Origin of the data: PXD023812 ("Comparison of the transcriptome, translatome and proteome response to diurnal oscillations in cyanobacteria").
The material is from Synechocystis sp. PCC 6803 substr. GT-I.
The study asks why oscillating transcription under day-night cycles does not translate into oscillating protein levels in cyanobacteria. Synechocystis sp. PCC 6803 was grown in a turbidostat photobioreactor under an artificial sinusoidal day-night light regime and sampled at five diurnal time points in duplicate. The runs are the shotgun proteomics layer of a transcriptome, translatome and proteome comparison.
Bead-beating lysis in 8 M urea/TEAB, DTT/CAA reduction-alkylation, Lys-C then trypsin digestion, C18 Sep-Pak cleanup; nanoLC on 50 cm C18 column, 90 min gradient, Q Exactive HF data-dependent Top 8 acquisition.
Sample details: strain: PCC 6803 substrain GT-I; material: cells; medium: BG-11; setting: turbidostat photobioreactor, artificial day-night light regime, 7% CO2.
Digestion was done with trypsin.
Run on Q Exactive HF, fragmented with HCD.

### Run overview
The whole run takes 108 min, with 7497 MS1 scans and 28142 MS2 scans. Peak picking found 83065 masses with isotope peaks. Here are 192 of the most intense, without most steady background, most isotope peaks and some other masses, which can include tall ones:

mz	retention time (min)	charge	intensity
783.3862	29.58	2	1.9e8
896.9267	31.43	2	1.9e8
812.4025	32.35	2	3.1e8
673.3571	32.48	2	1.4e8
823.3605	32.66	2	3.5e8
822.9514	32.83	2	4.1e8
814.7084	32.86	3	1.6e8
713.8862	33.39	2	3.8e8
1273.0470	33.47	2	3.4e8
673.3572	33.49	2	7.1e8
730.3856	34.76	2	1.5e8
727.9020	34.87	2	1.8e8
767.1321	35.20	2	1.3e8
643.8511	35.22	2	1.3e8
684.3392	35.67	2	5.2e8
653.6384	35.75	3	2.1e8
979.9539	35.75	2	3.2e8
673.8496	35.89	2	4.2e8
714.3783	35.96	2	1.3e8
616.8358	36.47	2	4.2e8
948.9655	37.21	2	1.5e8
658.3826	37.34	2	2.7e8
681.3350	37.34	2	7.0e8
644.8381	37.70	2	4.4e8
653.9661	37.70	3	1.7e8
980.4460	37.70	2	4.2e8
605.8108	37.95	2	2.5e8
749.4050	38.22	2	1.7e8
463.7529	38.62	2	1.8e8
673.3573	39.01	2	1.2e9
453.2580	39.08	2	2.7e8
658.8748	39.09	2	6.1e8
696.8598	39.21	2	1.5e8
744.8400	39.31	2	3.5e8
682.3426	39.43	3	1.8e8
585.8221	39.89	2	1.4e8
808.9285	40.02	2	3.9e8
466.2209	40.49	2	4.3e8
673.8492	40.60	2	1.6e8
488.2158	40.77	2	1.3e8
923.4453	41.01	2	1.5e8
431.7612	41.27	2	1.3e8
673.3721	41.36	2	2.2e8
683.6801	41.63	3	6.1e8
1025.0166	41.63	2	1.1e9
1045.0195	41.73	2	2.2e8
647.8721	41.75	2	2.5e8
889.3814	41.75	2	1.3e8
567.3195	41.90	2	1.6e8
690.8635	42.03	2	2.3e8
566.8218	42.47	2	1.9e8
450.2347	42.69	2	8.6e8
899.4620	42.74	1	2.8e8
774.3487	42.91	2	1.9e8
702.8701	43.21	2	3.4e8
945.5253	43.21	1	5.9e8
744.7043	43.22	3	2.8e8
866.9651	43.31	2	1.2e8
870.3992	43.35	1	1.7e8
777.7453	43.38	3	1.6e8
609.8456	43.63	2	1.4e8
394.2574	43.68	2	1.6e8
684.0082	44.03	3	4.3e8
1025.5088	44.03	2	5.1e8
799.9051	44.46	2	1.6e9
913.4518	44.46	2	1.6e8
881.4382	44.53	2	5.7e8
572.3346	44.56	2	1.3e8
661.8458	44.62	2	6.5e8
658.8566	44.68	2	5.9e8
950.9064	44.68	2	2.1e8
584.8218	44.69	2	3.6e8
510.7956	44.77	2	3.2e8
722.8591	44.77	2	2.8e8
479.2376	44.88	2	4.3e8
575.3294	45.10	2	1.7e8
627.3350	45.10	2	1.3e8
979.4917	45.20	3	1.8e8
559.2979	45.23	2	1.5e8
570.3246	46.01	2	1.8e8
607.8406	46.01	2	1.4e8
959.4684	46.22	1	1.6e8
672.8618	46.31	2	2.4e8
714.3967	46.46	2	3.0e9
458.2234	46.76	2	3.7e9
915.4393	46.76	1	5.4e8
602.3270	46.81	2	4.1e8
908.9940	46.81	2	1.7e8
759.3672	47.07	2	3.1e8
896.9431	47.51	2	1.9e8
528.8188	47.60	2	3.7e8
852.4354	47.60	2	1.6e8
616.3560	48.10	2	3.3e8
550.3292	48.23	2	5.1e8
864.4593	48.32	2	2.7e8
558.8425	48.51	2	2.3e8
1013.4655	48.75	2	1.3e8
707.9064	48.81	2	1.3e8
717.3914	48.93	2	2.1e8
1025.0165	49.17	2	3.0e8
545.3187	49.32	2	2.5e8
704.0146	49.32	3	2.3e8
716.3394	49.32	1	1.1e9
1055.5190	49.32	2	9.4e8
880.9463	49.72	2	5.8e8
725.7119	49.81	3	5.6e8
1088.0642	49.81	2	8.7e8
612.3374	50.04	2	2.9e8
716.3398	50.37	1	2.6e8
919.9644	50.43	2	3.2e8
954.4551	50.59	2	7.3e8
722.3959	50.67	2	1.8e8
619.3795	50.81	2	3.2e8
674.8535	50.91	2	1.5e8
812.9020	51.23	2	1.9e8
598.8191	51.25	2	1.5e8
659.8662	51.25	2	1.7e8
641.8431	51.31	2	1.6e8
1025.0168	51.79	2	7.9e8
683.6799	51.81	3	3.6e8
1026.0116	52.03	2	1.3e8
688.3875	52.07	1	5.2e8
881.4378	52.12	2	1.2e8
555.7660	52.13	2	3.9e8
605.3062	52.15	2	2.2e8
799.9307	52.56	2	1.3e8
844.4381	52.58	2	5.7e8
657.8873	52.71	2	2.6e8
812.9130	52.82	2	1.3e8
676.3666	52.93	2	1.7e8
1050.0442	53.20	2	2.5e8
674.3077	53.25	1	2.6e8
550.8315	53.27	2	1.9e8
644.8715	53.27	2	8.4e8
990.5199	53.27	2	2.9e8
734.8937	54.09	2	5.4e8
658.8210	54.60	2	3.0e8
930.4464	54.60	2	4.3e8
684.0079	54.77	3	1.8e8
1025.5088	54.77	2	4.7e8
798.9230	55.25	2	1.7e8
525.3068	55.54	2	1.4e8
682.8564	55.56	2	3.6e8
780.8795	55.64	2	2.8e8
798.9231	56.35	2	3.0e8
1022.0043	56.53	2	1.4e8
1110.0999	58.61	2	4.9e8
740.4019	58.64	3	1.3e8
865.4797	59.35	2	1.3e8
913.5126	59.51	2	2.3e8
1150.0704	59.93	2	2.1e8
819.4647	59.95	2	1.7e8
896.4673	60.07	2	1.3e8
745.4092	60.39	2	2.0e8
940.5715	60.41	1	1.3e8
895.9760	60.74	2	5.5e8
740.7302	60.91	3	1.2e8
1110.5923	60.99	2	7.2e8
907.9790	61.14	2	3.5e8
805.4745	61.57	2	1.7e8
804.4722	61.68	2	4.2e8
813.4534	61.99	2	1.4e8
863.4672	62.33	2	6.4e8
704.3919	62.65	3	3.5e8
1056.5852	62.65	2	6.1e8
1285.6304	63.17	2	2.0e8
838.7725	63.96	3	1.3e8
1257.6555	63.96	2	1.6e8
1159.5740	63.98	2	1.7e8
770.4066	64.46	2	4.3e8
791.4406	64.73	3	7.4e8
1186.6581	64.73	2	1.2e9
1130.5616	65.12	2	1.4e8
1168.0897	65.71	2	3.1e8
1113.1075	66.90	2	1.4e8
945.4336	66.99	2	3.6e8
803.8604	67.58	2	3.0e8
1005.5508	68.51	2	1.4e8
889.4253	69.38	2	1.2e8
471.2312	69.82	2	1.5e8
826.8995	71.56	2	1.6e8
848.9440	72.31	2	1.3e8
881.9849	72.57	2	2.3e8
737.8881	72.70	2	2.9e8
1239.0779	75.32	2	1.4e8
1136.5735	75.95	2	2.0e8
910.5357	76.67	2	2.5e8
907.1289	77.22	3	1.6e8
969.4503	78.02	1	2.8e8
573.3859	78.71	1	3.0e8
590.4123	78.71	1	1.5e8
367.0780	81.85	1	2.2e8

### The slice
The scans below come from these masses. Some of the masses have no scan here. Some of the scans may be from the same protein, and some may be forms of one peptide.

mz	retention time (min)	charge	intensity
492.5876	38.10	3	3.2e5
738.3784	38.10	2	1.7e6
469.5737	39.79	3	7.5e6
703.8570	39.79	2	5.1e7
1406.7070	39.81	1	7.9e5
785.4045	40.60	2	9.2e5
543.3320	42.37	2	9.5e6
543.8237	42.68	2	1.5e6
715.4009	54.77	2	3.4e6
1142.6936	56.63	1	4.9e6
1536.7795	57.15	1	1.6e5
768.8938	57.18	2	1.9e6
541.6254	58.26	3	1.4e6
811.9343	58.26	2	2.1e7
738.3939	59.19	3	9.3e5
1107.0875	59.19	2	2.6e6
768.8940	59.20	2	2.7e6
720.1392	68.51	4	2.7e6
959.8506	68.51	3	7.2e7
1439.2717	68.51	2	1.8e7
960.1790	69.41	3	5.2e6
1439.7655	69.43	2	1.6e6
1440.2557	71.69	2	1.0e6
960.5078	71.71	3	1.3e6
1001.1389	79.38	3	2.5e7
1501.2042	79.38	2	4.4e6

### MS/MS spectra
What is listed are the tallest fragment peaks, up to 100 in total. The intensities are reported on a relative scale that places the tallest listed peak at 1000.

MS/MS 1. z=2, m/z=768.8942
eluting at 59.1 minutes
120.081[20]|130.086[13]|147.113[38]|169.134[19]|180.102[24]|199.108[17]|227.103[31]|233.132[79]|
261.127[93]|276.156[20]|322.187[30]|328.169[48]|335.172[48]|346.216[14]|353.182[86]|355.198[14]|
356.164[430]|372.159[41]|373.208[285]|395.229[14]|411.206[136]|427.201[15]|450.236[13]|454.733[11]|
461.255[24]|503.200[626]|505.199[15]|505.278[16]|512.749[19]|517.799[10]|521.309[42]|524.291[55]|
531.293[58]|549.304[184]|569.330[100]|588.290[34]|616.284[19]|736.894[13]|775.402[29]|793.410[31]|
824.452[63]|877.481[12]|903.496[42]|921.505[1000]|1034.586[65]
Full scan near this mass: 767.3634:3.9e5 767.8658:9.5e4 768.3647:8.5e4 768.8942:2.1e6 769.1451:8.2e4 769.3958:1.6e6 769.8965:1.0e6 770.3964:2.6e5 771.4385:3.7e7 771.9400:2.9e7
Ions assigned:
m/z 147.113: y1
m/z 276.156: y2
m/z 373.208: y3
m/z 569.330: y5
m/z 824.452: y8
m/z 921.505: y9
m/z 461.255: y9++
m/z 1034.586: y10
m/z 517.799: y10++
m/z 356.164: b3
m/z 503.200: b4
m/z 616.284: b5
m/z 130.086: y1-NH3
m/z 355.198: y3-H2O
m/z 903.496: y9-H2O
m/z 328.169: a3
m/z 588.290: a5
m/z 736.894: precursor-CH4SO++
m/z 199.108: int(PT)
m/z 227.103: int(PE)
m/z 233.132: int(LM[Oxidation]-CO)
m/z 261.127: int(LM[Oxidation])
m/z 353.182: int(PGPT)
m/z 395.229: int(PTPV)
m/z 450.236: int(PGPTP)
m/z 549.304: int(PGPTPV)
Possible peptides:
* [Gln->pyro-Glu]-QMLM[Oxidation]IPGPTPVPEK [95%]
Source protein: Soluble hydrogenase 42 kD subunit (sll1559, P74281)

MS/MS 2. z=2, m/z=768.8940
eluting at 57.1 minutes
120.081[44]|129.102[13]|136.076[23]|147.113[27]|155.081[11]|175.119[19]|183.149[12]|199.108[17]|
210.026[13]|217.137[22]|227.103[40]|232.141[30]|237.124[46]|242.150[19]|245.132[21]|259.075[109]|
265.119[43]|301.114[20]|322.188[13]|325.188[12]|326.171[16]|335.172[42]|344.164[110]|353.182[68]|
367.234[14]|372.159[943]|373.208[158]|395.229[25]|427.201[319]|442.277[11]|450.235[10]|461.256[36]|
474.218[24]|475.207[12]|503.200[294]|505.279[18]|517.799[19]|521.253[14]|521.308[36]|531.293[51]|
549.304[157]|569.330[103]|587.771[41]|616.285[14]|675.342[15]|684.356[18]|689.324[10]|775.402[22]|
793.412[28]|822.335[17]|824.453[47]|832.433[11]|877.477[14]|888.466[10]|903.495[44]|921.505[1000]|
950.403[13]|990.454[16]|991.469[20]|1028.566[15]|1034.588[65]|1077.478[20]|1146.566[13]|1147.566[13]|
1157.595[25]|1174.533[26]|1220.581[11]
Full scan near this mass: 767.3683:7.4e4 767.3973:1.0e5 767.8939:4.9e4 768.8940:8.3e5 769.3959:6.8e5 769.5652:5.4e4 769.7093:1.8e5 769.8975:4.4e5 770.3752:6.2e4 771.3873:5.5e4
Same precursor as scan 1, but 2 min earlier. A modification may sit on another residue here, which would move the fragments between the two sites. Recurring here: scan 1's y1, y3, y5, y8, y9, y9++, y10 and y10++.
Ions assigned:
m/z 147.113: y1
m/z 373.208: y3
m/z 569.330: y5
m/z 824.453: y8
m/z 921.505: y9
m/z 461.256: y9++
m/z 1034.588: y10
m/z 517.799: y10++
m/z 259.075: b2
m/z 372.159: b3
m/z 503.200: b4
m/z 616.285: b5
m/z 129.102: y1-H2O
m/z 903.495: y9-H2O
m/z 1146.566: b11-H2O
m/z 344.164: a3
m/z 475.207: a4
m/z 155.081: int(PG)
m/z 199.108: int(PT)
m/z 217.137: int(LM-CO)
m/z 227.103: int(PE)
m/z 245.132: int(LM)
m/z 326.171: int(VPE)
m/z 353.182: int(PGPT)
m/z 395.229: int(PTPV)
m/z 450.235: int(PGPTP)
m/z 549.304: int(PGPTPV)
m/z 1147.566: b11-H2O 13C
Possible peptides:
* [Gln->pyro-Glu]-QM[Oxidation]LMIPGPTPVPEK [99%]
Source protein: Soluble hydrogenase 42 kD subunit (sll1559, P74281)

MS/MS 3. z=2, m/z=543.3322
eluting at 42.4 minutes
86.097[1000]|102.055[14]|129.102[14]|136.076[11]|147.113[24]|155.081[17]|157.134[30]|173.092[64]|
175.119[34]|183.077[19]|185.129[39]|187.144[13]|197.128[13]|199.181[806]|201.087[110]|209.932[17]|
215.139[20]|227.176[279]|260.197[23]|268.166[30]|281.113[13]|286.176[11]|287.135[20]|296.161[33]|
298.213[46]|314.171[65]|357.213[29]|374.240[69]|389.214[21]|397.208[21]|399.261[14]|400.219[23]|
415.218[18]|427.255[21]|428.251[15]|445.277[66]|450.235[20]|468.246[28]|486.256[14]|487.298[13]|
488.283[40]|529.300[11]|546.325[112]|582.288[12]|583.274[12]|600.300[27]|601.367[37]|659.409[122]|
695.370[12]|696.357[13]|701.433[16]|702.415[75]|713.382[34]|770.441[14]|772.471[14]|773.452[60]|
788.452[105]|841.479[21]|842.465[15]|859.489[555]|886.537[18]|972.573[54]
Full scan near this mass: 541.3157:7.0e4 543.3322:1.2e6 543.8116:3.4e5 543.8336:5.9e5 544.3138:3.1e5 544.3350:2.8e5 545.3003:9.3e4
Ions assigned:
m/z 147.113: y1
m/z 260.197: y2
m/z 374.240: y3
m/z 445.277: y4
m/z 546.325: y5
m/z 659.409: y6
m/z 788.452: y7
m/z 859.489: y8
m/z 972.573: y9
m/z 227.176: b2
m/z 298.213: b3
m/z 427.255: b4
m/z 129.102: y1-H2O
m/z 357.213: y3-NH3
m/z 428.251: y4-NH3
m/z 529.300: y5-NH3
m/z 770.441: y7-H2O
m/z 841.479: y8-H2O
m/z 842.465: y8-NH3
m/z 199.181: a2
m/z 399.261: a4
m/z 155.081: int(TA-H2O)
m/z 157.134: int(IA-CO)
m/z 173.092: int(TA)
m/z 183.077: int(AE-H2O)
m/z 185.129: int(IA)
m/z 187.144: int(LT-CO)
m/z 197.128: int(LT-H2O)
m/z 201.087: int(AE)
m/z 215.139: int(LT)
m/z 268.166: int(LTA-H2O)
m/z 286.176: int(LTA)
m/z 287.135: int(TAN)
m/z 296.161: int(IAE-H2O)
m/z 314.171: int(IAE)
m/z 400.219: int(LTAN)
m/z 415.218: int(AELT)
m/z 86.097: imm L/I
m/z 102.055: imm E
Possible peptides:
* IIAELTANLK [99%]
Source protein: Soluble hydrogenase 42 kD subunit (sll1559, P74281)

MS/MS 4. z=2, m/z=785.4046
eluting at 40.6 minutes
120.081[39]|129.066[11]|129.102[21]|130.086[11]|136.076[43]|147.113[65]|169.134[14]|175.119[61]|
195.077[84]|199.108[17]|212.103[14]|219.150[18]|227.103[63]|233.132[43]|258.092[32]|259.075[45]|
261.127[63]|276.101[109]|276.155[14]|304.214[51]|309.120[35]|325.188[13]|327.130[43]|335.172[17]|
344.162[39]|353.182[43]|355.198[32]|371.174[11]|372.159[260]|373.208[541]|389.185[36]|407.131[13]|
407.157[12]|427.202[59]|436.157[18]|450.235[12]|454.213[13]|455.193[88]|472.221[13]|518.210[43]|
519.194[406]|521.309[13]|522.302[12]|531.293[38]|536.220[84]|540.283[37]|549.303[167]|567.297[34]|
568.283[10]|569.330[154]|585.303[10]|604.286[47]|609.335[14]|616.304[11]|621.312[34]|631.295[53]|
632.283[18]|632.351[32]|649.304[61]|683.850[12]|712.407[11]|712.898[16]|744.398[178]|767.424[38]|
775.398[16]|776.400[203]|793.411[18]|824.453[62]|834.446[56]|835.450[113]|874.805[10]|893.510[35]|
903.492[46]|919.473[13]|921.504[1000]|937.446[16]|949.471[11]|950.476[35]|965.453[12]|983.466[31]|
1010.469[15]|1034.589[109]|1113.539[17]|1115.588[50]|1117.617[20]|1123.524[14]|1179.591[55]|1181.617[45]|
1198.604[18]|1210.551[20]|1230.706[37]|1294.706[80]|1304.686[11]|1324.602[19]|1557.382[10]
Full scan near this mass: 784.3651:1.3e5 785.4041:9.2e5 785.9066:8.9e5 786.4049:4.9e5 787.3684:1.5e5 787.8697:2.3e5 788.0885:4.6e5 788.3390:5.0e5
Against scan 1, this peptide measures about 33.02 Da heavier. Shared peaks include scan 1's y1, y2, y3, y5, y8, y9 and y10. Shifted by that mass: scan 1's b3 to 389.185, b4 to 536.220, b5 to 649.304.
Ions assigned:
m/z 147.113: y1
m/z 276.155: y2
m/z 373.208: y3
m/z 569.330: y5
m/z 767.424: y7
m/z 824.453: y8
m/z 921.504: y9
m/z 1034.589: y10
m/z 1181.617: y11
m/z 1294.706: y12
m/z 276.101: b2
m/z 389.185: b3
m/z 536.220: b4
m/z 649.304: b5
m/z 129.102: y1-H2O
m/z 130.086: y1-NH3
m/z 355.198: y3-H2O
m/z 903.492: y9-H2O
m/z 1230.706: y12-CH4SO
m/z 212.103: b2-CH4SO
m/z 258.092: b2-H2O
m/z 259.075: b2-NH3
m/z 325.188: b3-CH4SO
m/z 371.174: b3-H2O
m/z 372.159: b3-NH3
m/z 472.221: b4-CH4SO
m/z 518.210: b4-H2O
m/z 519.194: b4-NH3
m/z 585.303: b5-CH4SO
m/z 631.295: b5-H2O
m/z 632.283: b5-NH3
m/z 983.466: b9-H2O
m/z 1179.591: b11-H2O
m/z 621.312: a5
m/z 776.400: precursor-H2O++
m/z 199.108: int(PT)
m/z 227.103: int(PE)
m/z 233.132: int(M[Oxidation]L-CO)
m/z 261.127: int(M[Oxidation]L)
m/z 353.182: int(PGPT)
m/z 450.235: int(PGPTP)
m/z 549.303: int(PGPTPV)
Possible peptides:
* QM[Oxidation]LM[Oxidation]IPGPTPVPEK [99%]
Source protein: Soluble hydrogenase 42 kD subunit (sll1559, P74281)

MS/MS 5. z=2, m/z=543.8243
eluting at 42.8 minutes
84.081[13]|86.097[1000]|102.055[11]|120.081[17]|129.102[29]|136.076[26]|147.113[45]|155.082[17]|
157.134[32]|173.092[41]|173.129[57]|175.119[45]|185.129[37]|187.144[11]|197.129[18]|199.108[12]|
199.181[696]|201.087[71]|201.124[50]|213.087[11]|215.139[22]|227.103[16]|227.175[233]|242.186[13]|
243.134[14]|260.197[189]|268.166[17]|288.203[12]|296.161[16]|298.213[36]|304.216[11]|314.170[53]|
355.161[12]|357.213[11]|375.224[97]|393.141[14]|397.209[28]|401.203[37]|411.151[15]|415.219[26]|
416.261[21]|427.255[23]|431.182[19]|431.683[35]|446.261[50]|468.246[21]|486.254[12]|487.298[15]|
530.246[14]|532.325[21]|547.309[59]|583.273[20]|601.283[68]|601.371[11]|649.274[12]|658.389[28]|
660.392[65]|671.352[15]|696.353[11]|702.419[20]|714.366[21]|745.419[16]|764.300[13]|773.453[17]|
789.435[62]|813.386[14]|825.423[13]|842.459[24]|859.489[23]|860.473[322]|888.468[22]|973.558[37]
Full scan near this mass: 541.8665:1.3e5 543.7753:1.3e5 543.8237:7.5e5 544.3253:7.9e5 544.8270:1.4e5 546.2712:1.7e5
Compared with scan 3, the neutral mass is about 0.98 Da heavier. Shared peaks include scan 3's b2, b3, b4, y1 and y2. Shifted by that mass: scan 3's y3 to 375.224, y4 to 446.261, y5 to 547.309, y6 to 660.392, y7 to 789.435.
Ions assigned:
m/z 147.113: y1
m/z 260.197: y2
m/z 375.224: y3
m/z 446.261: y4
m/z 547.309: y5
m/z 660.392: y6
m/z 789.435: y7
m/z 860.473: y8
m/z 973.558: y9
m/z 227.175: b2
m/z 298.213: b3
m/z 427.255: b4
m/z 129.102: y1-H2O
m/z 242.186: y2-H2O
m/z 357.213: y3-H2O
m/z 842.459: y8-H2O
m/z 199.181: a2
m/z 155.082: int(TA-H2O)
m/z 157.134: int(IA-CO)
m/z 173.092: int(TA)
m/z 185.129: int(IA)
m/z 187.144: int(LT-CO)
m/z 197.129: int(LT-H2O)
m/z 201.087: int(AE)
m/z 215.139: int(LT)
m/z 243.134: int(EL)
m/z 296.161: int(IAE-H2O)
m/z 314.170: int(IAE)
m/z 401.203: int(LTAN[Deamidated])
m/z 415.219: int(AELT)
m/z 84.081: imm K-NH3
m/z 86.097: imm L/I
m/z 102.055: imm E
Possible peptides:
* IIAELTAN[Deamidated]LK [99%]
Source protein: Soluble hydrogenase 42 kD subunit (sll1559, P74281)

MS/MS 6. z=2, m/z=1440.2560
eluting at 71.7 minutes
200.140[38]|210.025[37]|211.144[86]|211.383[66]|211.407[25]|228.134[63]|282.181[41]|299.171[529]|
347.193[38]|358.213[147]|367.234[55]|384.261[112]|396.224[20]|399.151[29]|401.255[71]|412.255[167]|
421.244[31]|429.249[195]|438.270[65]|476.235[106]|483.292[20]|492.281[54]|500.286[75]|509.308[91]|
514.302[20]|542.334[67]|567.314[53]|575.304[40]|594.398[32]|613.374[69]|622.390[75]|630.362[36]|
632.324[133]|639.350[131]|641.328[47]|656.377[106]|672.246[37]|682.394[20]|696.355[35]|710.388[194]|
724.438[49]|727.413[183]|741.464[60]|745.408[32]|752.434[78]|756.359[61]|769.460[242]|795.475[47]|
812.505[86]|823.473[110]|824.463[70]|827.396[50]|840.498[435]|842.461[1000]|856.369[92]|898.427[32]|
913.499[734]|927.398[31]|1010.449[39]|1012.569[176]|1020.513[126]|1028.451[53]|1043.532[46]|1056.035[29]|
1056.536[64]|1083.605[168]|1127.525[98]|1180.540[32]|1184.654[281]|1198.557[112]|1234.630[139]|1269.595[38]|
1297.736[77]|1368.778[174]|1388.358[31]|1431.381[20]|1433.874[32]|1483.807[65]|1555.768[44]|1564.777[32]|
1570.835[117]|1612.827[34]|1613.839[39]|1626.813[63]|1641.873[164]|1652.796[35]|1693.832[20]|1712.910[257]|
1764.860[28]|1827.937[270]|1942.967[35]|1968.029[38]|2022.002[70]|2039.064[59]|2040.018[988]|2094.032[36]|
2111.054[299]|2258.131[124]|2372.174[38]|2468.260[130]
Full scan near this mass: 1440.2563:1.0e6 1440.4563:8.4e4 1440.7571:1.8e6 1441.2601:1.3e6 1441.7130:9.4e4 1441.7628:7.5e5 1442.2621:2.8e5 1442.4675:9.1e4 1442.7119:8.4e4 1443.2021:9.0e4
Ions assigned:
m/z 347.193: y3
m/z 476.235: y4
m/z 575.304: y5
m/z 632.324: y6
m/z 745.408: y7
m/z 842.461: y8
m/z 913.499: y9
m/z 1012.569: y10
m/z 1083.605: y11
m/z 1184.654: y12
m/z 1297.736: y13
m/z 1368.778: y14
m/z 1483.807: y15
m/z 1570.835: y16
m/z 1641.873: y17
m/z 1712.910: y18
m/z 1827.937: y19
m/z 1942.967: y20
m/z 2040.018: y21
m/z 1020.513: y21++
m/z 2111.054: y22
m/z 1056.035: y22++
m/z 2258.131: y23
m/z 2468.260: y25
m/z 1234.630: y25++
m/z 299.171: b3
m/z 412.255: b4
m/z 509.308: b5
m/z 622.390: b6
m/z 769.460: b7
m/z 840.498: b8
m/z 2022.002: y21-H2O
m/z 2094.032: y22-NH3
m/z 492.281: b5-NH3
m/z 752.434: b7-NH3
m/z 823.473: b8-NH3
m/z 1564.777: b16-H2O
m/z 384.261: a4
m/z 594.398: a6
m/z 741.464: a7
m/z 812.505: a8
m/z 200.140: int(LN-CO)
m/z 211.144: int(LP)
m/z 228.134: int(LN)
m/z 282.181: int(APL)
m/z 358.213: int(PLF)
m/z 367.234: int(PLGV)
m/z 399.151: int(APDN[Deamidated])
m/z 429.249: int(PLFA)
m/z 438.270: int(LNLP)
m/z 567.314: int(PLGVEA)
m/z 641.328: int(PLFAPD)
m/z 1056.536: y22++ 13C
Possible peptides:
* ALNLPLFAPDN[Deamidated]AASN[Deamidated]AITAVAPLGVEAEK [99%]
Source protein: Soluble hydrogenase 42 kD subunit (sll1559, P74281)

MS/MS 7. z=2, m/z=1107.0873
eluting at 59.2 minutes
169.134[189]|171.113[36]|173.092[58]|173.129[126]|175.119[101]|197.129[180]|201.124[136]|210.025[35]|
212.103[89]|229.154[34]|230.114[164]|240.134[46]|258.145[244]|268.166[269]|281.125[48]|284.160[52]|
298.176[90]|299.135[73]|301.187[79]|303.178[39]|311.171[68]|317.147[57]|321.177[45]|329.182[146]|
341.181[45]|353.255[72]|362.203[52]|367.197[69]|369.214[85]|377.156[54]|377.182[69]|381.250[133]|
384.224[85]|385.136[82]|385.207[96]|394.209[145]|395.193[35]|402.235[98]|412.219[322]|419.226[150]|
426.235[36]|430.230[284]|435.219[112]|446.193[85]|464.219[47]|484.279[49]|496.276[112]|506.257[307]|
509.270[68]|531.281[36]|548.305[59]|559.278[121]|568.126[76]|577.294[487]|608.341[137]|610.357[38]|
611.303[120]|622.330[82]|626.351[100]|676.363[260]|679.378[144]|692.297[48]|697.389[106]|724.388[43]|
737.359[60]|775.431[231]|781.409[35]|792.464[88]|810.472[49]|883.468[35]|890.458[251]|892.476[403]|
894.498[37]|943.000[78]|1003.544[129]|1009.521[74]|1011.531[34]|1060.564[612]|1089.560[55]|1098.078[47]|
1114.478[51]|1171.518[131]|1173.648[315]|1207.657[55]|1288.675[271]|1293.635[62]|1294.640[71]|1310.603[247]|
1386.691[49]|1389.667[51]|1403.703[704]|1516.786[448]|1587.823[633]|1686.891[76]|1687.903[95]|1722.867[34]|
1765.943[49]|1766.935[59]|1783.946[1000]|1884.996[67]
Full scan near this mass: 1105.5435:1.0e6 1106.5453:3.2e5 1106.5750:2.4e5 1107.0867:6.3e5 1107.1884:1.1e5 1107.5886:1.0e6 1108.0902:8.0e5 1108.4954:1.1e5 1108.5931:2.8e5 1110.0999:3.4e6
Ions assigned:
m/z 362.203: y3
m/z 419.226: y4
m/z 506.257: y5
m/z 577.294: y6
m/z 676.363: y7
m/z 775.431: y8
m/z 890.458: y9
m/z 1003.544: y10
m/z 1060.564: y11
m/z 1173.648: y12
m/z 1288.675: y13
m/z 1403.703: y14
m/z 1516.786: y15
m/z 1587.823: y16
m/z 1686.891: y17
m/z 1783.946: y18
m/z 892.476: y18++
m/z 1884.996: y19
m/z 943.000: y19++
m/z 201.124: b2
m/z 258.145: b3
m/z 329.182: b4
m/z 430.230: b5
m/z 626.351: b7
m/z 697.389: b8
m/z 810.472: b9
m/z 1765.943: y18-H2O
m/z 883.468: y18-H2O++
m/z 240.134: b3-H2O
m/z 311.171: b4-H2O
m/z 412.219: b5-H2O
m/z 509.270: b6-H2O
m/z 608.341: b7-H2O
m/z 679.378: b8-H2O
m/z 792.464: b9-H2O
m/z 173.129: a2
m/z 301.187: a4
m/z 402.235: a5
m/z 1098.078: precursor-H2O++
m/z 169.134: int(PV-CO)
m/z 171.113: int(LG)
m/z 173.092: int(AT)
m/z 197.129: int(PV)
m/z 212.103: int(GAT-H2O)
m/z 230.114: int(GAT)
m/z 268.166: int(PVA)
m/z 298.176: int(TPV)
m/z 369.214: int(ATPV)
m/z 381.250: int(PVAI)
m/z 385.207: int(GLDV)
m/z 496.276: int(PVAID)
m/z 611.303: int(PVAIDD)
m/z 1687.903: y17 13C
m/z 1766.935: y18-H2O 13C
Possible peptides:
* SLGATPVAIDDLGLDVVASGSQK [99%]
Source protein: Soluble hydrogenase 42 kD subunit (sll1559, P74281)

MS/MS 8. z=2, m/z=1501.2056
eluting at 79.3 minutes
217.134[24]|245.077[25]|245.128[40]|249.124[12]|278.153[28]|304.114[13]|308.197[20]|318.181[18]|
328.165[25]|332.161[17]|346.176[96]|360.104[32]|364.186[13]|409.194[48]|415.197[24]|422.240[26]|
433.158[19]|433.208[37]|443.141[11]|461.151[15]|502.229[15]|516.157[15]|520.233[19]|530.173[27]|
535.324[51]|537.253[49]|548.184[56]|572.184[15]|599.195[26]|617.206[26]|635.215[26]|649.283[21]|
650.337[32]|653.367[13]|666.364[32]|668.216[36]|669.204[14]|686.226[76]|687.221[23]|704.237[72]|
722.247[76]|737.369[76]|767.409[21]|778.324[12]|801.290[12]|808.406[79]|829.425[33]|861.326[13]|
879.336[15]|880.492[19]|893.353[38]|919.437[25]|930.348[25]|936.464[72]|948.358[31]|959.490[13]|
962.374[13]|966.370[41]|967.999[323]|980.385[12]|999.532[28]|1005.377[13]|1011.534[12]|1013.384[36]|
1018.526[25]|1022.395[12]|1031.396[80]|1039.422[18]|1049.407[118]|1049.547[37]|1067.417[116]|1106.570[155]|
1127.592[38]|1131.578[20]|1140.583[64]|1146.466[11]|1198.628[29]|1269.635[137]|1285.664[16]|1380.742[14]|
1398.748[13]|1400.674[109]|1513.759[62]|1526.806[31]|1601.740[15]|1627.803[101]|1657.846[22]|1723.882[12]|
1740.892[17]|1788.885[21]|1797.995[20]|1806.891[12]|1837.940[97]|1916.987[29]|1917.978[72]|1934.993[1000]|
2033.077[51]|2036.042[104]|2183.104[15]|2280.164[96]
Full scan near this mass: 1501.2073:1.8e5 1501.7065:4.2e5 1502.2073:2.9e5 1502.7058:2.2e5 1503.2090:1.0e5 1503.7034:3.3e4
Ions assigned:
m/z 278.153: y2
m/z 409.194: y3
m/z 537.253: y4
m/z 650.337: y5
m/z 737.369: y6
m/z 808.406: y7
m/z 936.464: y8
m/z 1049.547: y9
m/z 1106.570: y10
m/z 1269.635: y11
m/z 1400.674: y12
m/z 1513.759: y13
m/z 1627.803: y14
m/z 1740.892: y15
m/z 1837.940: y16
m/z 1934.993: y17
m/z 967.999: y17++
m/z 2036.042: y18
m/z 1018.526: y18++
m/z 2183.104: y19
m/z 2280.164: y20
m/z 1140.583: y20++
m/z 304.114: b3
m/z 433.158: b4
m/z 548.184: b5
m/z 635.215: b6
m/z 722.247: b7
m/z 966.370: b9
m/z 1067.417: b10
m/z 1601.740: b15
m/z 919.437: y8-NH3
m/z 1916.987: y17-H2O
m/z 1917.978: y17-NH3
m/z 959.490: y17-NH3++
m/z 1131.578: y20-H2O++
m/z 530.173: b5-H2O
m/z 617.206: b6-H2O
m/z 704.237: b7-H2O
m/z 801.290: b8-H2O
m/z 948.358: b9-H2O
m/z 1049.407: b10-H2O
m/z 1146.466: b11-H2O
m/z 1039.422: a10
m/z 217.134: int(PF-CO)
m/z 245.077: int(DE)
m/z 245.128: int(PF)
m/z 249.124: int(FT)
m/z 308.197: int(PPI)
m/z 328.165: int(PFT-H2O)
m/z 332.161: int(SPF)
m/z 346.176: int(PFT)
m/z 360.104: int(DED)
m/z 422.240: int(PPIN)
m/z 433.208: int(SPFT)
m/z 461.151: int(TDED)
m/z 535.324: int(PPINL)
m/z 653.367: int(PFTPPI)
m/z 666.364: int(PPINLM)
Possible peptides:
* STDEDSSPFTPPINLMYGLQASLQMMK [99%]
Source protein: Soluble hydrogenase 42 kD subunit (sll1559, P74281)

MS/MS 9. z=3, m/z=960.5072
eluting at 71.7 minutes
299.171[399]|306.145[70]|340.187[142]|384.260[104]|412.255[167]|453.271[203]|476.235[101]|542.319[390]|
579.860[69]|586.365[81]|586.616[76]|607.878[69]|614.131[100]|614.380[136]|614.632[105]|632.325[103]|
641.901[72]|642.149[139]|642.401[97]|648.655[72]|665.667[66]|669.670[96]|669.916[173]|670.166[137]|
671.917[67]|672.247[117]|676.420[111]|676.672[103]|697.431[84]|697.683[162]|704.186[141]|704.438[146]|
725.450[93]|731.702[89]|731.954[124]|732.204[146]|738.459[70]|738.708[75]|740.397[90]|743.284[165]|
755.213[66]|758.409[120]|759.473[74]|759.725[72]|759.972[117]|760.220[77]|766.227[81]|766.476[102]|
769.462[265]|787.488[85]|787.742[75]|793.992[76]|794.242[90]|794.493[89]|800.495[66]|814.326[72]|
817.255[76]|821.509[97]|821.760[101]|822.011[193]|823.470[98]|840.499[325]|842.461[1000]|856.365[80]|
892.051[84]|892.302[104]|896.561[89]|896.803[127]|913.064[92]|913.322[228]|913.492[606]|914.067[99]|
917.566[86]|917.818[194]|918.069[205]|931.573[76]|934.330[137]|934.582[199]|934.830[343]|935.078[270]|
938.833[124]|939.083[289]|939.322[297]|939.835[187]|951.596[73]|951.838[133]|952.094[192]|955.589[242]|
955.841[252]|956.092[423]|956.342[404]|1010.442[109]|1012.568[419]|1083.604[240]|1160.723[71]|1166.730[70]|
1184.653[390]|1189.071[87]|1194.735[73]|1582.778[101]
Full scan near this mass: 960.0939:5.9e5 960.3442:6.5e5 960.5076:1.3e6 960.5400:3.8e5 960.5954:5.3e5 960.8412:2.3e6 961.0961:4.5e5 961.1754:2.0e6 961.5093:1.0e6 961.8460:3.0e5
The same neutral mass as scan 6, at another charge and at about the same time. Shared peaks include scan 6's b8, y4, y6, y8, y9, y10, y11 and y12.
Ions assigned:
m/z 476.235: y4
m/z 632.325: y6
m/z 842.461: y8
m/z 913.492: y9
m/z 1012.568: y10
m/z 1083.604: y11
m/z 1184.653: y12
m/z 299.171: b3
m/z 412.255: b4
m/z 769.462: b7
m/z 840.499: b8
m/z 1582.778: b16
m/z 823.470: b8-NH3
m/z 384.260: a4
Possible peptides:
* ALNLPLFAPDN[Deamidated]AASN[Deamidated]AITAVAPLGVEAEK [80%]
* something else [20%]
Source protein: Soluble hydrogenase 42 kD subunit (sll1559, P74281), if the peptide is right

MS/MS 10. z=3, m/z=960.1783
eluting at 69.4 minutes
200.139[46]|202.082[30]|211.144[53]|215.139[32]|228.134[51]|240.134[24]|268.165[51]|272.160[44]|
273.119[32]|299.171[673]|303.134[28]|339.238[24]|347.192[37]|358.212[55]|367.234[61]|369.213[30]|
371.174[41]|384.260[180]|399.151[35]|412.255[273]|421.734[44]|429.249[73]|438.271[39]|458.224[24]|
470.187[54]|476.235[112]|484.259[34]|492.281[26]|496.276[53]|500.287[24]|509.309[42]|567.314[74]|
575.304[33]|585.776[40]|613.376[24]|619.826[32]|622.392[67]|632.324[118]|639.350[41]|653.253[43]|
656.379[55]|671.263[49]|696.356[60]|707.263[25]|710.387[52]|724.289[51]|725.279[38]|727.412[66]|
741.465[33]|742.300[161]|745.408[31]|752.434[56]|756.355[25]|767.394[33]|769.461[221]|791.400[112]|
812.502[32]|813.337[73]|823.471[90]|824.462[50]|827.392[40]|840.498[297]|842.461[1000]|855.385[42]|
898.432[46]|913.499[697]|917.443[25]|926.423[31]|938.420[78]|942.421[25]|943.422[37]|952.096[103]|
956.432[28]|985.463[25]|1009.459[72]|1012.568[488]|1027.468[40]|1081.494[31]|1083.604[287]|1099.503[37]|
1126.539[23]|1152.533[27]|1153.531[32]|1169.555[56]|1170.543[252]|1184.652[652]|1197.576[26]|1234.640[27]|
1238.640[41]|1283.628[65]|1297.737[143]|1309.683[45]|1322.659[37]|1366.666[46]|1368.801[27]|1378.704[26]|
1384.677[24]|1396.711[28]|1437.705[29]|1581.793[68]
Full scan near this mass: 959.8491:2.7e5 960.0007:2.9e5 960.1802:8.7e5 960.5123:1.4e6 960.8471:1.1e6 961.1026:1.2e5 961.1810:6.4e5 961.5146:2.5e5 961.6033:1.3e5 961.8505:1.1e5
Against scan 6, the neutral mass is about 0.98 Da lighter. Recurring here: that scan's y6, y7, y8, y9, y10, y11, y12 and y13.
Ions assigned:
m/z 347.192: y3
m/z 476.235: y4
m/z 575.304: y5
m/z 632.324: y6
m/z 745.408: y7
m/z 842.461: y8
m/z 421.734: y8++
m/z 913.499: y9
m/z 1012.568: y10
m/z 1083.604: y11
m/z 1184.652: y12
m/z 1297.737: y13
m/z 299.171: b3
m/z 412.255: b4
m/z 509.309: b5
m/z 622.392: b6
m/z 769.461: b7
m/z 840.498: b8
m/z 1238.640: b12
m/z 1309.683: b13
m/z 1396.711: b14
m/z 1581.793: b16
m/z 458.224: y4-H2O
m/z 492.281: b5-NH3
m/z 752.434: b7-NH3
m/z 823.471: b8-NH3
m/z 1378.704: b14-H2O
m/z 384.260: a4
m/z 741.465: a7
m/z 812.502: a8
m/z 200.139: int(LN-CO)
m/z 202.082: int(SN)
m/z 211.144: int(LP)
m/z 215.139: int(IT)
m/z 228.134: int(LN)
m/z 268.165: int(VAP)
m/z 272.160: int(TAV)
m/z 273.119: int(ASN)
m/z 358.212: int(PLF)
m/z 367.234: int(PLGV)
m/z 399.151: int(APDN[Deamidated])
m/z 429.249: int(PLFA)
m/z 438.271: int(LNLP)
m/z 470.187: int(PDN[Deamidated]AA)
m/z 496.276: int(PLGVE)
m/z 567.314: int(PLGVEA)
Possible peptides:
* ALNLPLFAPDN[Deamidated]AASNAITAVAPLGVEAEK [90%]
Source protein: Soluble hydrogenase 42 kD subunit (sll1559, P74281)

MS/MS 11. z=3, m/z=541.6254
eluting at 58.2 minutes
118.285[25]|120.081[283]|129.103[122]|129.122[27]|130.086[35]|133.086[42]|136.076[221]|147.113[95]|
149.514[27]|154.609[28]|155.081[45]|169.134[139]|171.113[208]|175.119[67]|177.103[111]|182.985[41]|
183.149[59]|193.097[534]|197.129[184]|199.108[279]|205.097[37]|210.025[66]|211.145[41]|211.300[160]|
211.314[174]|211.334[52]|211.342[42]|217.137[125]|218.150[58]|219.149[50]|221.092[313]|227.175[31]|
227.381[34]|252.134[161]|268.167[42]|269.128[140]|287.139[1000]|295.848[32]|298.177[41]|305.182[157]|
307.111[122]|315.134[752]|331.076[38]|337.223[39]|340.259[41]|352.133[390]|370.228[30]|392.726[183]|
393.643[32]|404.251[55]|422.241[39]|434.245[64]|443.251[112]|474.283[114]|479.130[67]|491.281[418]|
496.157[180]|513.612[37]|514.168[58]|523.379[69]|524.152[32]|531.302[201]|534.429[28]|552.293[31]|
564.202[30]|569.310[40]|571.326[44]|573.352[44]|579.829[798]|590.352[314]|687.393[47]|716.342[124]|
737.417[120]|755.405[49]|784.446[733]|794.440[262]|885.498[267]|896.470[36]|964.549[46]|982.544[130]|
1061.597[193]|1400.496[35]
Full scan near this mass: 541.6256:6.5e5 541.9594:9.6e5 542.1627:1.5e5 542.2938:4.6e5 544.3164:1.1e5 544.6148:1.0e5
Ions assigned:
m/z 147.113: y1
m/z 218.150: y2
m/z 305.182: y3
m/z 404.251: y4
m/z 491.281: y5
m/z 590.352: y6
m/z 737.417: y7
m/z 794.440: y8
m/z 964.549: y10
m/z 1061.597: y11
m/z 531.302: y11++
m/z 579.829: y12++
m/z 221.092: b2
m/z 352.133: b3
m/z 716.342: b7
m/z 129.103: y1-H2O
m/z 130.086: y1-NH3
m/z 193.097: a2
m/z 252.134: int(PPG)
m/z 268.167: int(PGL)
m/z 422.241: int(PPGLG)
m/z 569.310: int(PPGLGF)
m/z 571.326: int(PGLGFV)
m/z 120.081: imm F
m/z 136.076: imm Y
Possible peptides:
* GYMIPPGLGFVSVSAK [99%]
Source protein: Soluble hydrogenase 42 kD subunit (sll1559, P74281)

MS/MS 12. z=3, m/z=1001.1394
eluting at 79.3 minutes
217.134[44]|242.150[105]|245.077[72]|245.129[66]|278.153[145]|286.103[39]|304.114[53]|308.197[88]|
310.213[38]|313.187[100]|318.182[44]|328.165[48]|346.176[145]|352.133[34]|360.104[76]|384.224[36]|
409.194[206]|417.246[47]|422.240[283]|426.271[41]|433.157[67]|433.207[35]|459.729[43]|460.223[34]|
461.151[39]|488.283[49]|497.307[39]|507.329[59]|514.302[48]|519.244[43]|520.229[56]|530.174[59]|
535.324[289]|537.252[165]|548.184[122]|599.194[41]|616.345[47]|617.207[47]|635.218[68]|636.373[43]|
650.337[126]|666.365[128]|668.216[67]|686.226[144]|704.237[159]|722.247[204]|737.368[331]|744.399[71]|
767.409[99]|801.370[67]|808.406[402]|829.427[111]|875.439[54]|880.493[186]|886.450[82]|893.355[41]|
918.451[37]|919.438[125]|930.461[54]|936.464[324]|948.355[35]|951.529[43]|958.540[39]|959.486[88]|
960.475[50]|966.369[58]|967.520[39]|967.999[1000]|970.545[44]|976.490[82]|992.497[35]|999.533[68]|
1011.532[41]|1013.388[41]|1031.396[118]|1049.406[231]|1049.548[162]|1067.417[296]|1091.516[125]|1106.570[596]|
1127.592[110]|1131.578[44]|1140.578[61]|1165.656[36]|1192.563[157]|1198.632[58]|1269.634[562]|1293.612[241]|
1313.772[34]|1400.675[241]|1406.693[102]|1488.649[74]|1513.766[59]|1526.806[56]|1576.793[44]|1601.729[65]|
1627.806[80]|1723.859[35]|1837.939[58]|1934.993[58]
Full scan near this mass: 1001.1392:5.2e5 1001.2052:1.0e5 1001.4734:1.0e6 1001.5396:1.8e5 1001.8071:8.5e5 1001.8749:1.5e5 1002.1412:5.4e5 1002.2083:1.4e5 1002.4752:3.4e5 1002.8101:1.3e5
Same neutral mass as scan 8, at another charge and at about the same time. Shared peaks include that scan's y11, y12, y13, y14, y16, y17, y17++ and y20++.
Ions assigned:
m/z 278.153: y2
m/z 409.194: y3
m/z 537.252: y4
m/z 650.337: y5
m/z 737.368: y6
m/z 808.406: y7
m/z 936.464: y8
m/z 1049.548: y9
m/z 1106.570: y10
m/z 1269.634: y11
m/z 1400.675: y12
m/z 1513.766: y13
m/z 1627.806: y14
m/z 1837.939: y16
m/z 1934.993: y17
m/z 967.999: y17++
m/z 1140.578: y20++
m/z 304.114: b3
m/z 433.157: b4
m/z 548.184: b5
m/z 635.218: b6
m/z 722.247: b7
m/z 966.369: b9
m/z 1067.417: b10
m/z 1488.649: b14
m/z 1601.729: b15
m/z 519.244: y4-H2O
m/z 520.229: y4-NH3
m/z 918.451: y8-H2O
m/z 919.438: y8-NH3
m/z 459.729: y8-H2O++
m/z 460.223: y8-NH3++
m/z 1723.859: y15-NH3
m/z 959.486: y17-NH3++
m/z 1131.578: y20-H2O++
m/z 286.103: b3-H2O
m/z 530.174: b5-H2O
m/z 617.207: b6-H2O
m/z 704.237: b7-H2O
m/z 948.355: b9-H2O
m/z 1049.406: b10-H2O
m/z 217.134: int(PF-CO)
m/z 245.077: int(DE)
m/z 245.129: int(PF)
m/z 308.197: int(PPI)
m/z 328.165: int(PFT-H2O)
m/z 346.176: int(PFT)
m/z 352.133: int(MYG)
m/z 360.104: int(DED)
m/z 422.240: int(PPIN)
m/z 433.207: int(SPFT)
m/z 461.151: int(TDED)
m/z 535.324: int(PPINL)
m/z 666.365: int(PPINLM)
Possible peptides:
* STDEDSSPFTPPINLMYGLQASLQMMK [99%]
Source protein: Soluble hydrogenase 42 kD subunit (sll1559, P74281)
Likely interfering peptide: GIAAIASQTGVPVIFGILTTDTMQQALER, 3+, precursor 1001.21. Ions: b3 242.150, b4 313.187, y3 417.246, b5 426.271, y4 488.283, b6 497.307, y5 616.345, y6 744.399, y7 875.439, y8 976.490, y9 1091.516, b13 1165.656, y10 1192.563, y11 1293.612, y12 1406.693, y14 1576.793

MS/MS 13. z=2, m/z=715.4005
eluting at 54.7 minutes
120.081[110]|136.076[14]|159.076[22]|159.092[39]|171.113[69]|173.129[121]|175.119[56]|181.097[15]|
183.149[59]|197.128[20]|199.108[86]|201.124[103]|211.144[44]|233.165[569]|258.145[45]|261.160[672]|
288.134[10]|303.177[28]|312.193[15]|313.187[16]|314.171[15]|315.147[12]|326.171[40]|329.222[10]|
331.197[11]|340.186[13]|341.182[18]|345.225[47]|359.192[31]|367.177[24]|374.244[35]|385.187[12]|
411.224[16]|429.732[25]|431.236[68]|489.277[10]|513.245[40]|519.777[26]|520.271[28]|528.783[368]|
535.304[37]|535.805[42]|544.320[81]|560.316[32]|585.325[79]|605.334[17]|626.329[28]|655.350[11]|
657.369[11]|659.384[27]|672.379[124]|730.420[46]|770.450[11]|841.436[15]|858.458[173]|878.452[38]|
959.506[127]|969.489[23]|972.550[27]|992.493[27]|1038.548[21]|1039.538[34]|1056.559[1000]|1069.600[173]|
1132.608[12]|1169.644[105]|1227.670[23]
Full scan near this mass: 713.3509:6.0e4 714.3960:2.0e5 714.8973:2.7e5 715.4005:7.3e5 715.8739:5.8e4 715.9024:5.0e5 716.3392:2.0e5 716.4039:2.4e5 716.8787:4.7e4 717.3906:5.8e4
Ions assigned:
m/z 175.119: y1
m/z 303.177: y2
m/z 431.236: y3
m/z 544.320: y4
m/z 672.379: y5
m/z 858.458: y6
m/z 429.732: y6++
m/z 959.506: y7
m/z 1056.559: y8
m/z 528.783: y8++
m/z 1169.644: y9
m/z 585.325: y9++
m/z 261.160: b2
m/z 374.244: b3
m/z 655.350: y5-NH3
m/z 841.436: y6-NH3
m/z 1038.548: y8-H2O
m/z 1039.538: y8-NH3
m/z 519.777: y8-H2O++
m/z 520.271: y8-NH3++
m/z 233.165: a2
m/z 171.113: int(PT-CO)
m/z 181.097: int(PT-H2O)
m/z 183.149: int(IP-CO)
m/z 199.108: int(PT)
m/z 211.144: int(IP)
m/z 288.134: int(TW)
m/z 312.193: int(IPT)
m/z 315.147: int(WQ)
m/z 367.177: int(PTW-H2O)
m/z 385.187: int(PTW)
m/z 513.245: int(PTWQ)
m/z 626.329: int(PTWQI)
m/z 120.081: imm F
m/z 159.092: imm W
Possible peptides:
* FIIPTWQIQQR [99%]
Source protein: Lipid-A-disaccharide synthase (lpxB, Q57310)

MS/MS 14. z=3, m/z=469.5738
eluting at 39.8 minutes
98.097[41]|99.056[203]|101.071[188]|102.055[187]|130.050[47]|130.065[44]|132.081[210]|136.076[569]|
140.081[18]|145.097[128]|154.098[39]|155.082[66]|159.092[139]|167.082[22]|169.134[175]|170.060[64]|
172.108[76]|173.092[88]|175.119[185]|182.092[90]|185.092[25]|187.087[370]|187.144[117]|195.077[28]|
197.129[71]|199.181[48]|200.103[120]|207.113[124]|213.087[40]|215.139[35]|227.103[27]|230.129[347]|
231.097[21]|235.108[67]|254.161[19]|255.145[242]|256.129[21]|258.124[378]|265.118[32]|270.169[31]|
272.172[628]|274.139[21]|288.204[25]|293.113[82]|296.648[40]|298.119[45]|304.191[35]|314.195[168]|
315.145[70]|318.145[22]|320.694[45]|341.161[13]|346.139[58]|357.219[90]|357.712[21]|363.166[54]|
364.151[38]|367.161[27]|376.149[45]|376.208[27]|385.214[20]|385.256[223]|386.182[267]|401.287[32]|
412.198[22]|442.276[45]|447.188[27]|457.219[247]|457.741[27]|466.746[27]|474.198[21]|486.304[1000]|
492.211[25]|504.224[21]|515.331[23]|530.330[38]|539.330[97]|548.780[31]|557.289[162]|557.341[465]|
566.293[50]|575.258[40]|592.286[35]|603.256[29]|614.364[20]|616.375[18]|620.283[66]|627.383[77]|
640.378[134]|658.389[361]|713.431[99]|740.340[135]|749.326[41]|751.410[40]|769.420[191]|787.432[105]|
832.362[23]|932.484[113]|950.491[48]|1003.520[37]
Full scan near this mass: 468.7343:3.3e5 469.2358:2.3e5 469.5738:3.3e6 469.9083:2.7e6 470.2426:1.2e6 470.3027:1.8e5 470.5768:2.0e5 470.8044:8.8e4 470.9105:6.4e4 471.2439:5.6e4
Ions assigned:
m/z 175.119: y1
m/z 272.172: y2
m/z 385.256: y3
m/z 486.304: y4
m/z 557.341: y5
m/z 658.389: y6
m/z 787.432: y7
m/z 950.491: y8
m/z 258.124: b2
m/z 386.182: b3
m/z 457.219: b4
m/z 620.283: b5
m/z 749.326: b6
m/z 254.161: y2-H2O
m/z 255.145: y2-NH3
m/z 539.330: y5-H2O
m/z 270.169: y5-H2O++
m/z 640.378: y6-H2O
m/z 320.694: y6-H2O++
m/z 769.420: y7-H2O
m/z 385.214: y7-H2O++
m/z 932.484: y8-H2O
m/z 466.746: y8-H2O++
m/z 1003.520: y9-H2O
m/z 566.293: y10-H2O++
m/z 603.256: b5-NH3
m/z 832.362: b7-H2O
m/z 230.129: a2
m/z 592.286: a5
m/z 145.097: int(TA-CO)
m/z 155.082: int(TA-H2O)
m/z 172.108: int(QA-CO)
m/z 173.092: int(TA)
m/z 187.144: int(TI-CO)
m/z 197.129: int(TI-H2O)
m/z 200.103: int(QA)
m/z 207.113: int(AY-CO)
m/z 213.087: int(ET-H2O)
m/z 215.139: int(TI)
m/z 231.097: int(ET)
m/z 235.108: int(AY)
m/z 256.129: int(TAT-H2O)
m/z 265.118: int(YE-CO)
m/z 274.139: int(TAT)
m/z 293.113: int(YE)
m/z 315.145: int(WQ)
m/z 346.139: int(AYE-H2O)
m/z 363.166: int(QAY)
m/z 364.151: int(AYE)
m/z 492.211: int(QAYE)
m/z 101.071: imm Q
m/z 102.055: imm E
m/z 136.076: imm Y
m/z 159.092: imm W
Possible peptides:
* AWQAYETATIPR [99%]
Source protein: Soluble hydrogenase 42 kD subunit (sll1559, P74281)

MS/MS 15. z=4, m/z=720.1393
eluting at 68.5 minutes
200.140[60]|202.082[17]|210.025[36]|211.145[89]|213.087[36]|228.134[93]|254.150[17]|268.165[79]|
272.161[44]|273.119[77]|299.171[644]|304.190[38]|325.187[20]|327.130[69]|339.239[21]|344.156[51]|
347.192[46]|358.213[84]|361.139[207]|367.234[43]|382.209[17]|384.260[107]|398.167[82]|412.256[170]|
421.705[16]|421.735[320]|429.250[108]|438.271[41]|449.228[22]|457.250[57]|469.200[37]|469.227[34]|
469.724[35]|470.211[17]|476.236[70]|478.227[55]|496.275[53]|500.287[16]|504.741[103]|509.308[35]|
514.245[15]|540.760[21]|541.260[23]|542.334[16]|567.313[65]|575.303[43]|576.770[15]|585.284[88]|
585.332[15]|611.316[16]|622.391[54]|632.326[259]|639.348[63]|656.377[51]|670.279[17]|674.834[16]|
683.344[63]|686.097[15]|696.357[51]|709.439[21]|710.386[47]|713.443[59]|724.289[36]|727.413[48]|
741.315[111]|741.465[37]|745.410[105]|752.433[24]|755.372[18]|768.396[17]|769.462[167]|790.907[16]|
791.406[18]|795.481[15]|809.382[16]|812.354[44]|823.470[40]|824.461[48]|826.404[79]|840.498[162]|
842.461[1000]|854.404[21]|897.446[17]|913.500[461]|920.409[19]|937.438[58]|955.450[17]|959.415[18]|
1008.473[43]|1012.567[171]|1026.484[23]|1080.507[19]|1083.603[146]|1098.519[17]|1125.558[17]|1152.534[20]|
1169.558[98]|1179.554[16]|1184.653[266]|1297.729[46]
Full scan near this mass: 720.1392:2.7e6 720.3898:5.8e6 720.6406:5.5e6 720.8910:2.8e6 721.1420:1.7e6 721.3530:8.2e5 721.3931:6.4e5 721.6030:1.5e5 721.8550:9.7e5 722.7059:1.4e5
Against scan 10, this peptide measures about 0.98 Da lighter. Recurring here: scan 10's y7, y8, y8++, y9, y10, y11, y12 and y13.
Ions assigned:
m/z 347.192: y3
m/z 476.236: y4
m/z 575.303: y5
m/z 632.326: y6
m/z 745.410: y7
m/z 842.461: y8
m/z 421.735: y8++
m/z 913.500: y9
m/z 457.250: y9++
m/z 1012.567: y10
m/z 1083.603: y11
m/z 1184.653: y12
m/z 1297.729: y13
m/z 299.171: b3
m/z 412.256: b4
m/z 509.308: b5
m/z 622.391: b6
m/z 769.462: b7
m/z 840.498: b8
m/z 752.433: b7-NH3
m/z 823.470: b8-NH3
m/z 384.260: a4
m/z 741.465: a7
m/z 200.140: int(LN-CO)
m/z 202.082: int(SN)
m/z 211.145: int(LP)
m/z 213.087: int(PD)
m/z 228.134: int(LN)
m/z 254.150: int(TAV-H2O)
m/z 268.165: int(VAP)
m/z 272.161: int(TAV)
m/z 273.119: int(ASN)
m/z 325.187: int(NLP)
m/z 327.130: int(PDN)
m/z 344.156: int(NAAS)
m/z 358.213: int(PLF)
m/z 367.234: int(PLGV)
m/z 398.167: int(APDN)
m/z 429.250: int(PLFA)
m/z 438.271: int(LNLP)
m/z 496.275: int(PLGVE)
m/z 567.313: int(PLGVEA)
Possible peptides:
* ALNLPLFAPDNAASNAITAVAPLGVEAEK [99%]
Source protein: Soluble hydrogenase 42 kD subunit (sll1559, P74281)

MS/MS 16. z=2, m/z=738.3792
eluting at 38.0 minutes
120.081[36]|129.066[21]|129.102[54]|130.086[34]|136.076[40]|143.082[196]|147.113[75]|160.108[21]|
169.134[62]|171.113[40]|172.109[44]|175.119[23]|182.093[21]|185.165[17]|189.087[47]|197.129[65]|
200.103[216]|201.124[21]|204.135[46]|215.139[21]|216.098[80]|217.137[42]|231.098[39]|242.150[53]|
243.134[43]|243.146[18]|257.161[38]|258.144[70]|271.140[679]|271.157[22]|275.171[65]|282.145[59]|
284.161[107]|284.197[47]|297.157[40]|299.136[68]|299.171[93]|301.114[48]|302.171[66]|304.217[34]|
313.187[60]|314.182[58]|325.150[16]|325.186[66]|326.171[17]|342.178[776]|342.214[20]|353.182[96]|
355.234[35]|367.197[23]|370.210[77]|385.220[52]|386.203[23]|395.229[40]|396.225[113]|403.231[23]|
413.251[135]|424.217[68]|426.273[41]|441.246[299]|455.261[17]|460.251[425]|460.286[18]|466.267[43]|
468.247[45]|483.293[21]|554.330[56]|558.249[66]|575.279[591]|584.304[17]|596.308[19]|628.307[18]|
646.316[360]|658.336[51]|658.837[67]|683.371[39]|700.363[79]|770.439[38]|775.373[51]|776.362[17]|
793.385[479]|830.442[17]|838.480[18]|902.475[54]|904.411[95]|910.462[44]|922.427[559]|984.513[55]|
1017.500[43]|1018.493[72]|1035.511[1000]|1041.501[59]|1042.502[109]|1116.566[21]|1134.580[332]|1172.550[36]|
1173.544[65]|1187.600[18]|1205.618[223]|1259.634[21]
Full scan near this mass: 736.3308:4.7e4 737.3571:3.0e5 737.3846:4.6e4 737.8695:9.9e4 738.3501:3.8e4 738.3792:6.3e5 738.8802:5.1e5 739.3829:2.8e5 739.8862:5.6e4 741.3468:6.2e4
Ions assigned:
m/z 147.113: y1
m/z 275.171: y2
m/z 403.231: y3
m/z 460.251: y4
m/z 575.279: y5
m/z 646.316: y6
m/z 793.385: y7
m/z 922.427: y8
m/z 1035.511: y9
m/z 1134.580: y10
m/z 1205.618: y11
m/z 143.082: b2
m/z 271.140: b3
m/z 342.178: b4
m/z 441.246: b5
m/z 554.330: b6
m/z 683.371: b7
m/z 830.442: b8
m/z 129.102: y1-H2O
m/z 130.086: y1-NH3
m/z 257.161: y2-H2O
m/z 258.144: y2-NH3
m/z 385.220: y3-H2O
m/z 386.203: y3-NH3
m/z 558.249: y5-NH3
m/z 776.362: y7-NH3
m/z 904.411: y8-H2O
m/z 1017.500: y9-H2O
m/z 1018.493: y9-NH3
m/z 1116.566: y10-H2O
m/z 1187.600: y11-H2O
m/z 658.336: y12-H2O++
m/z 325.150: b4-NH3
m/z 424.217: b5-NH3
m/z 243.146: a3
m/z 314.182: a4
m/z 413.251: a5
m/z 171.113: int(AV)
m/z 172.109: int(AQ-CO)
m/z 200.103: int(AQ)
m/z 215.139: int(LE-CO)
m/z 243.134: int(LE)
m/z 284.197: int(AVL)
m/z 299.171: int(QAV)
m/z 301.114: int(N[Deamidated]GQ)
m/z 370.210: int(AQAV)
m/z 120.081: imm F
m/z 658.837: y12-H2O++ 13C
Possible peptides:
* AAQAVLEFAN[Deamidated]GQQK [99%]
Source protein: Lipid-A-disaccharide synthase (lpxB, Q57310)

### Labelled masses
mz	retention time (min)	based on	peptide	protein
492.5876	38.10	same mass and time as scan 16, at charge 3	AAQAVLEFAN[Deamidated]GQQK	lpxB
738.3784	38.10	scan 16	AAQAVLEFAN[Deamidated]GQQK	lpxB
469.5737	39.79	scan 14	AWQAYETATIPR	Soluble hydrogenase 42 kD subunit (P74281)
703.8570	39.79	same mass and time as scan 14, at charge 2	AWQAYETATIPR	Soluble hydrogenase 42 kD subunit (P74281)
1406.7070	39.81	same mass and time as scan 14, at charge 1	AWQAYETATIPR	Soluble hydrogenase 42 kD subunit (P74281)
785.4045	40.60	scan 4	QM[Oxidation]LM[Oxidation]IPGPTPVPEK	Soluble hydrogenase 42 kD subunit (P74281)
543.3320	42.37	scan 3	IIAELTANLK	Soluble hydrogenase 42 kD subunit (P74281)
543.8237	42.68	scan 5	IIAELTAN[Deamidated]LK	Soluble hydrogenase 42 kD subunit (P74281)
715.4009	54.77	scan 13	FIIPTWQIQQR	lpxB
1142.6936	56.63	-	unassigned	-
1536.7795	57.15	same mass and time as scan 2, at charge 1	[Gln->pyro-Glu]-QM[Oxidation]LMIPGPTPVPEK	Soluble hydrogenase 42 kD subunit (P74281)
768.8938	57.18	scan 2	[Gln->pyro-Glu]-QM[Oxidation]LMIPGPTPVPEK	Soluble hydrogenase 42 kD subunit (P74281)
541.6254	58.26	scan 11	GYMIPPGLGFVSVSAK	Soluble hydrogenase 42 kD subunit (P74281)
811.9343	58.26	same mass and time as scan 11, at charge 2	GYMIPPGLGFVSVSAK	Soluble hydrogenase 42 kD subunit (P74281)
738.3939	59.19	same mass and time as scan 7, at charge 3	SLGATPVAIDDLGLDVVASGSQK	Soluble hydrogenase 42 kD subunit (P74281)
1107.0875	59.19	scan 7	SLGATPVAIDDLGLDVVASGSQK	Soluble hydrogenase 42 kD subunit (P74281)
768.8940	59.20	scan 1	[Gln->pyro-Glu]-QMLM[Oxidation]IPGPTPVPEK	Soluble hydrogenase 42 kD subunit (P74281)
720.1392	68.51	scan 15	ALNLPLFAPDNAASNAITAVAPLGVEAEK	Soluble hydrogenase 42 kD subunit (P74281)
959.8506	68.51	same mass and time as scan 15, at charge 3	ALNLPLFAPDNAASNAITAVAPLGVEAEK	Soluble hydrogenase 42 kD subunit (P74281)
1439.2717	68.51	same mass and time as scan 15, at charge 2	ALNLPLFAPDNAASNAITAVAPLGVEAEK	Soluble hydrogenase 42 kD subunit (P74281)
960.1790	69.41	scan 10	ALNLPLFAPDN[Deamidated]AASNAITAVAPLGVEAEK	Soluble hydrogenase 42 kD subunit (P74281)
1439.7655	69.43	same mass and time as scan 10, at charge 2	ALNLPLFAPDN[Deamidated]AASNAITAVAPLGVEAEK	Soluble hydrogenase 42 kD subunit (P74281)
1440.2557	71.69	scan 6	ALNLPLFAPDN[Deamidated]AASN[Deamidated]AITAVAPLGVEAEK	Soluble hydrogenase 42 kD subunit (P74281)
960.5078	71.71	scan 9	ALNLPLFAPDN[Deamidated]AASN[Deamidated]AITAVAPLGVEAEK (uncertain)	Soluble hydrogenase 42 kD subunit (P74281), if the peptide is right
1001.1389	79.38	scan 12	STDEDSSPFTPPINLMYGLQASLQMMK	Soluble hydrogenase 42 kD subunit (P74281)
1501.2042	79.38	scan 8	STDEDSSPFTPPINLMYGLQASLQMMK	Soluble hydrogenase 42 kD subunit (P74281)

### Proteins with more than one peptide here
- Scans 1, 2, 3, 4, 5, 6, 7, 8, 10, 11, 12, 14 and 15: 7 peptides of Soluble hydrogenase 42 kD subunit (sll1559, P74281). These scans cover residues 5-18, 38-47, 172-222, 233-259 and 283-311 of its 384 residues. Scan 9 may belong here too.
- Scans 13 and 16: 2 peptides of Lipid-A-disaccharide synthase (lpxB, Q57310). These scans cover residues 69-79 and 378-391 of its 394 residues.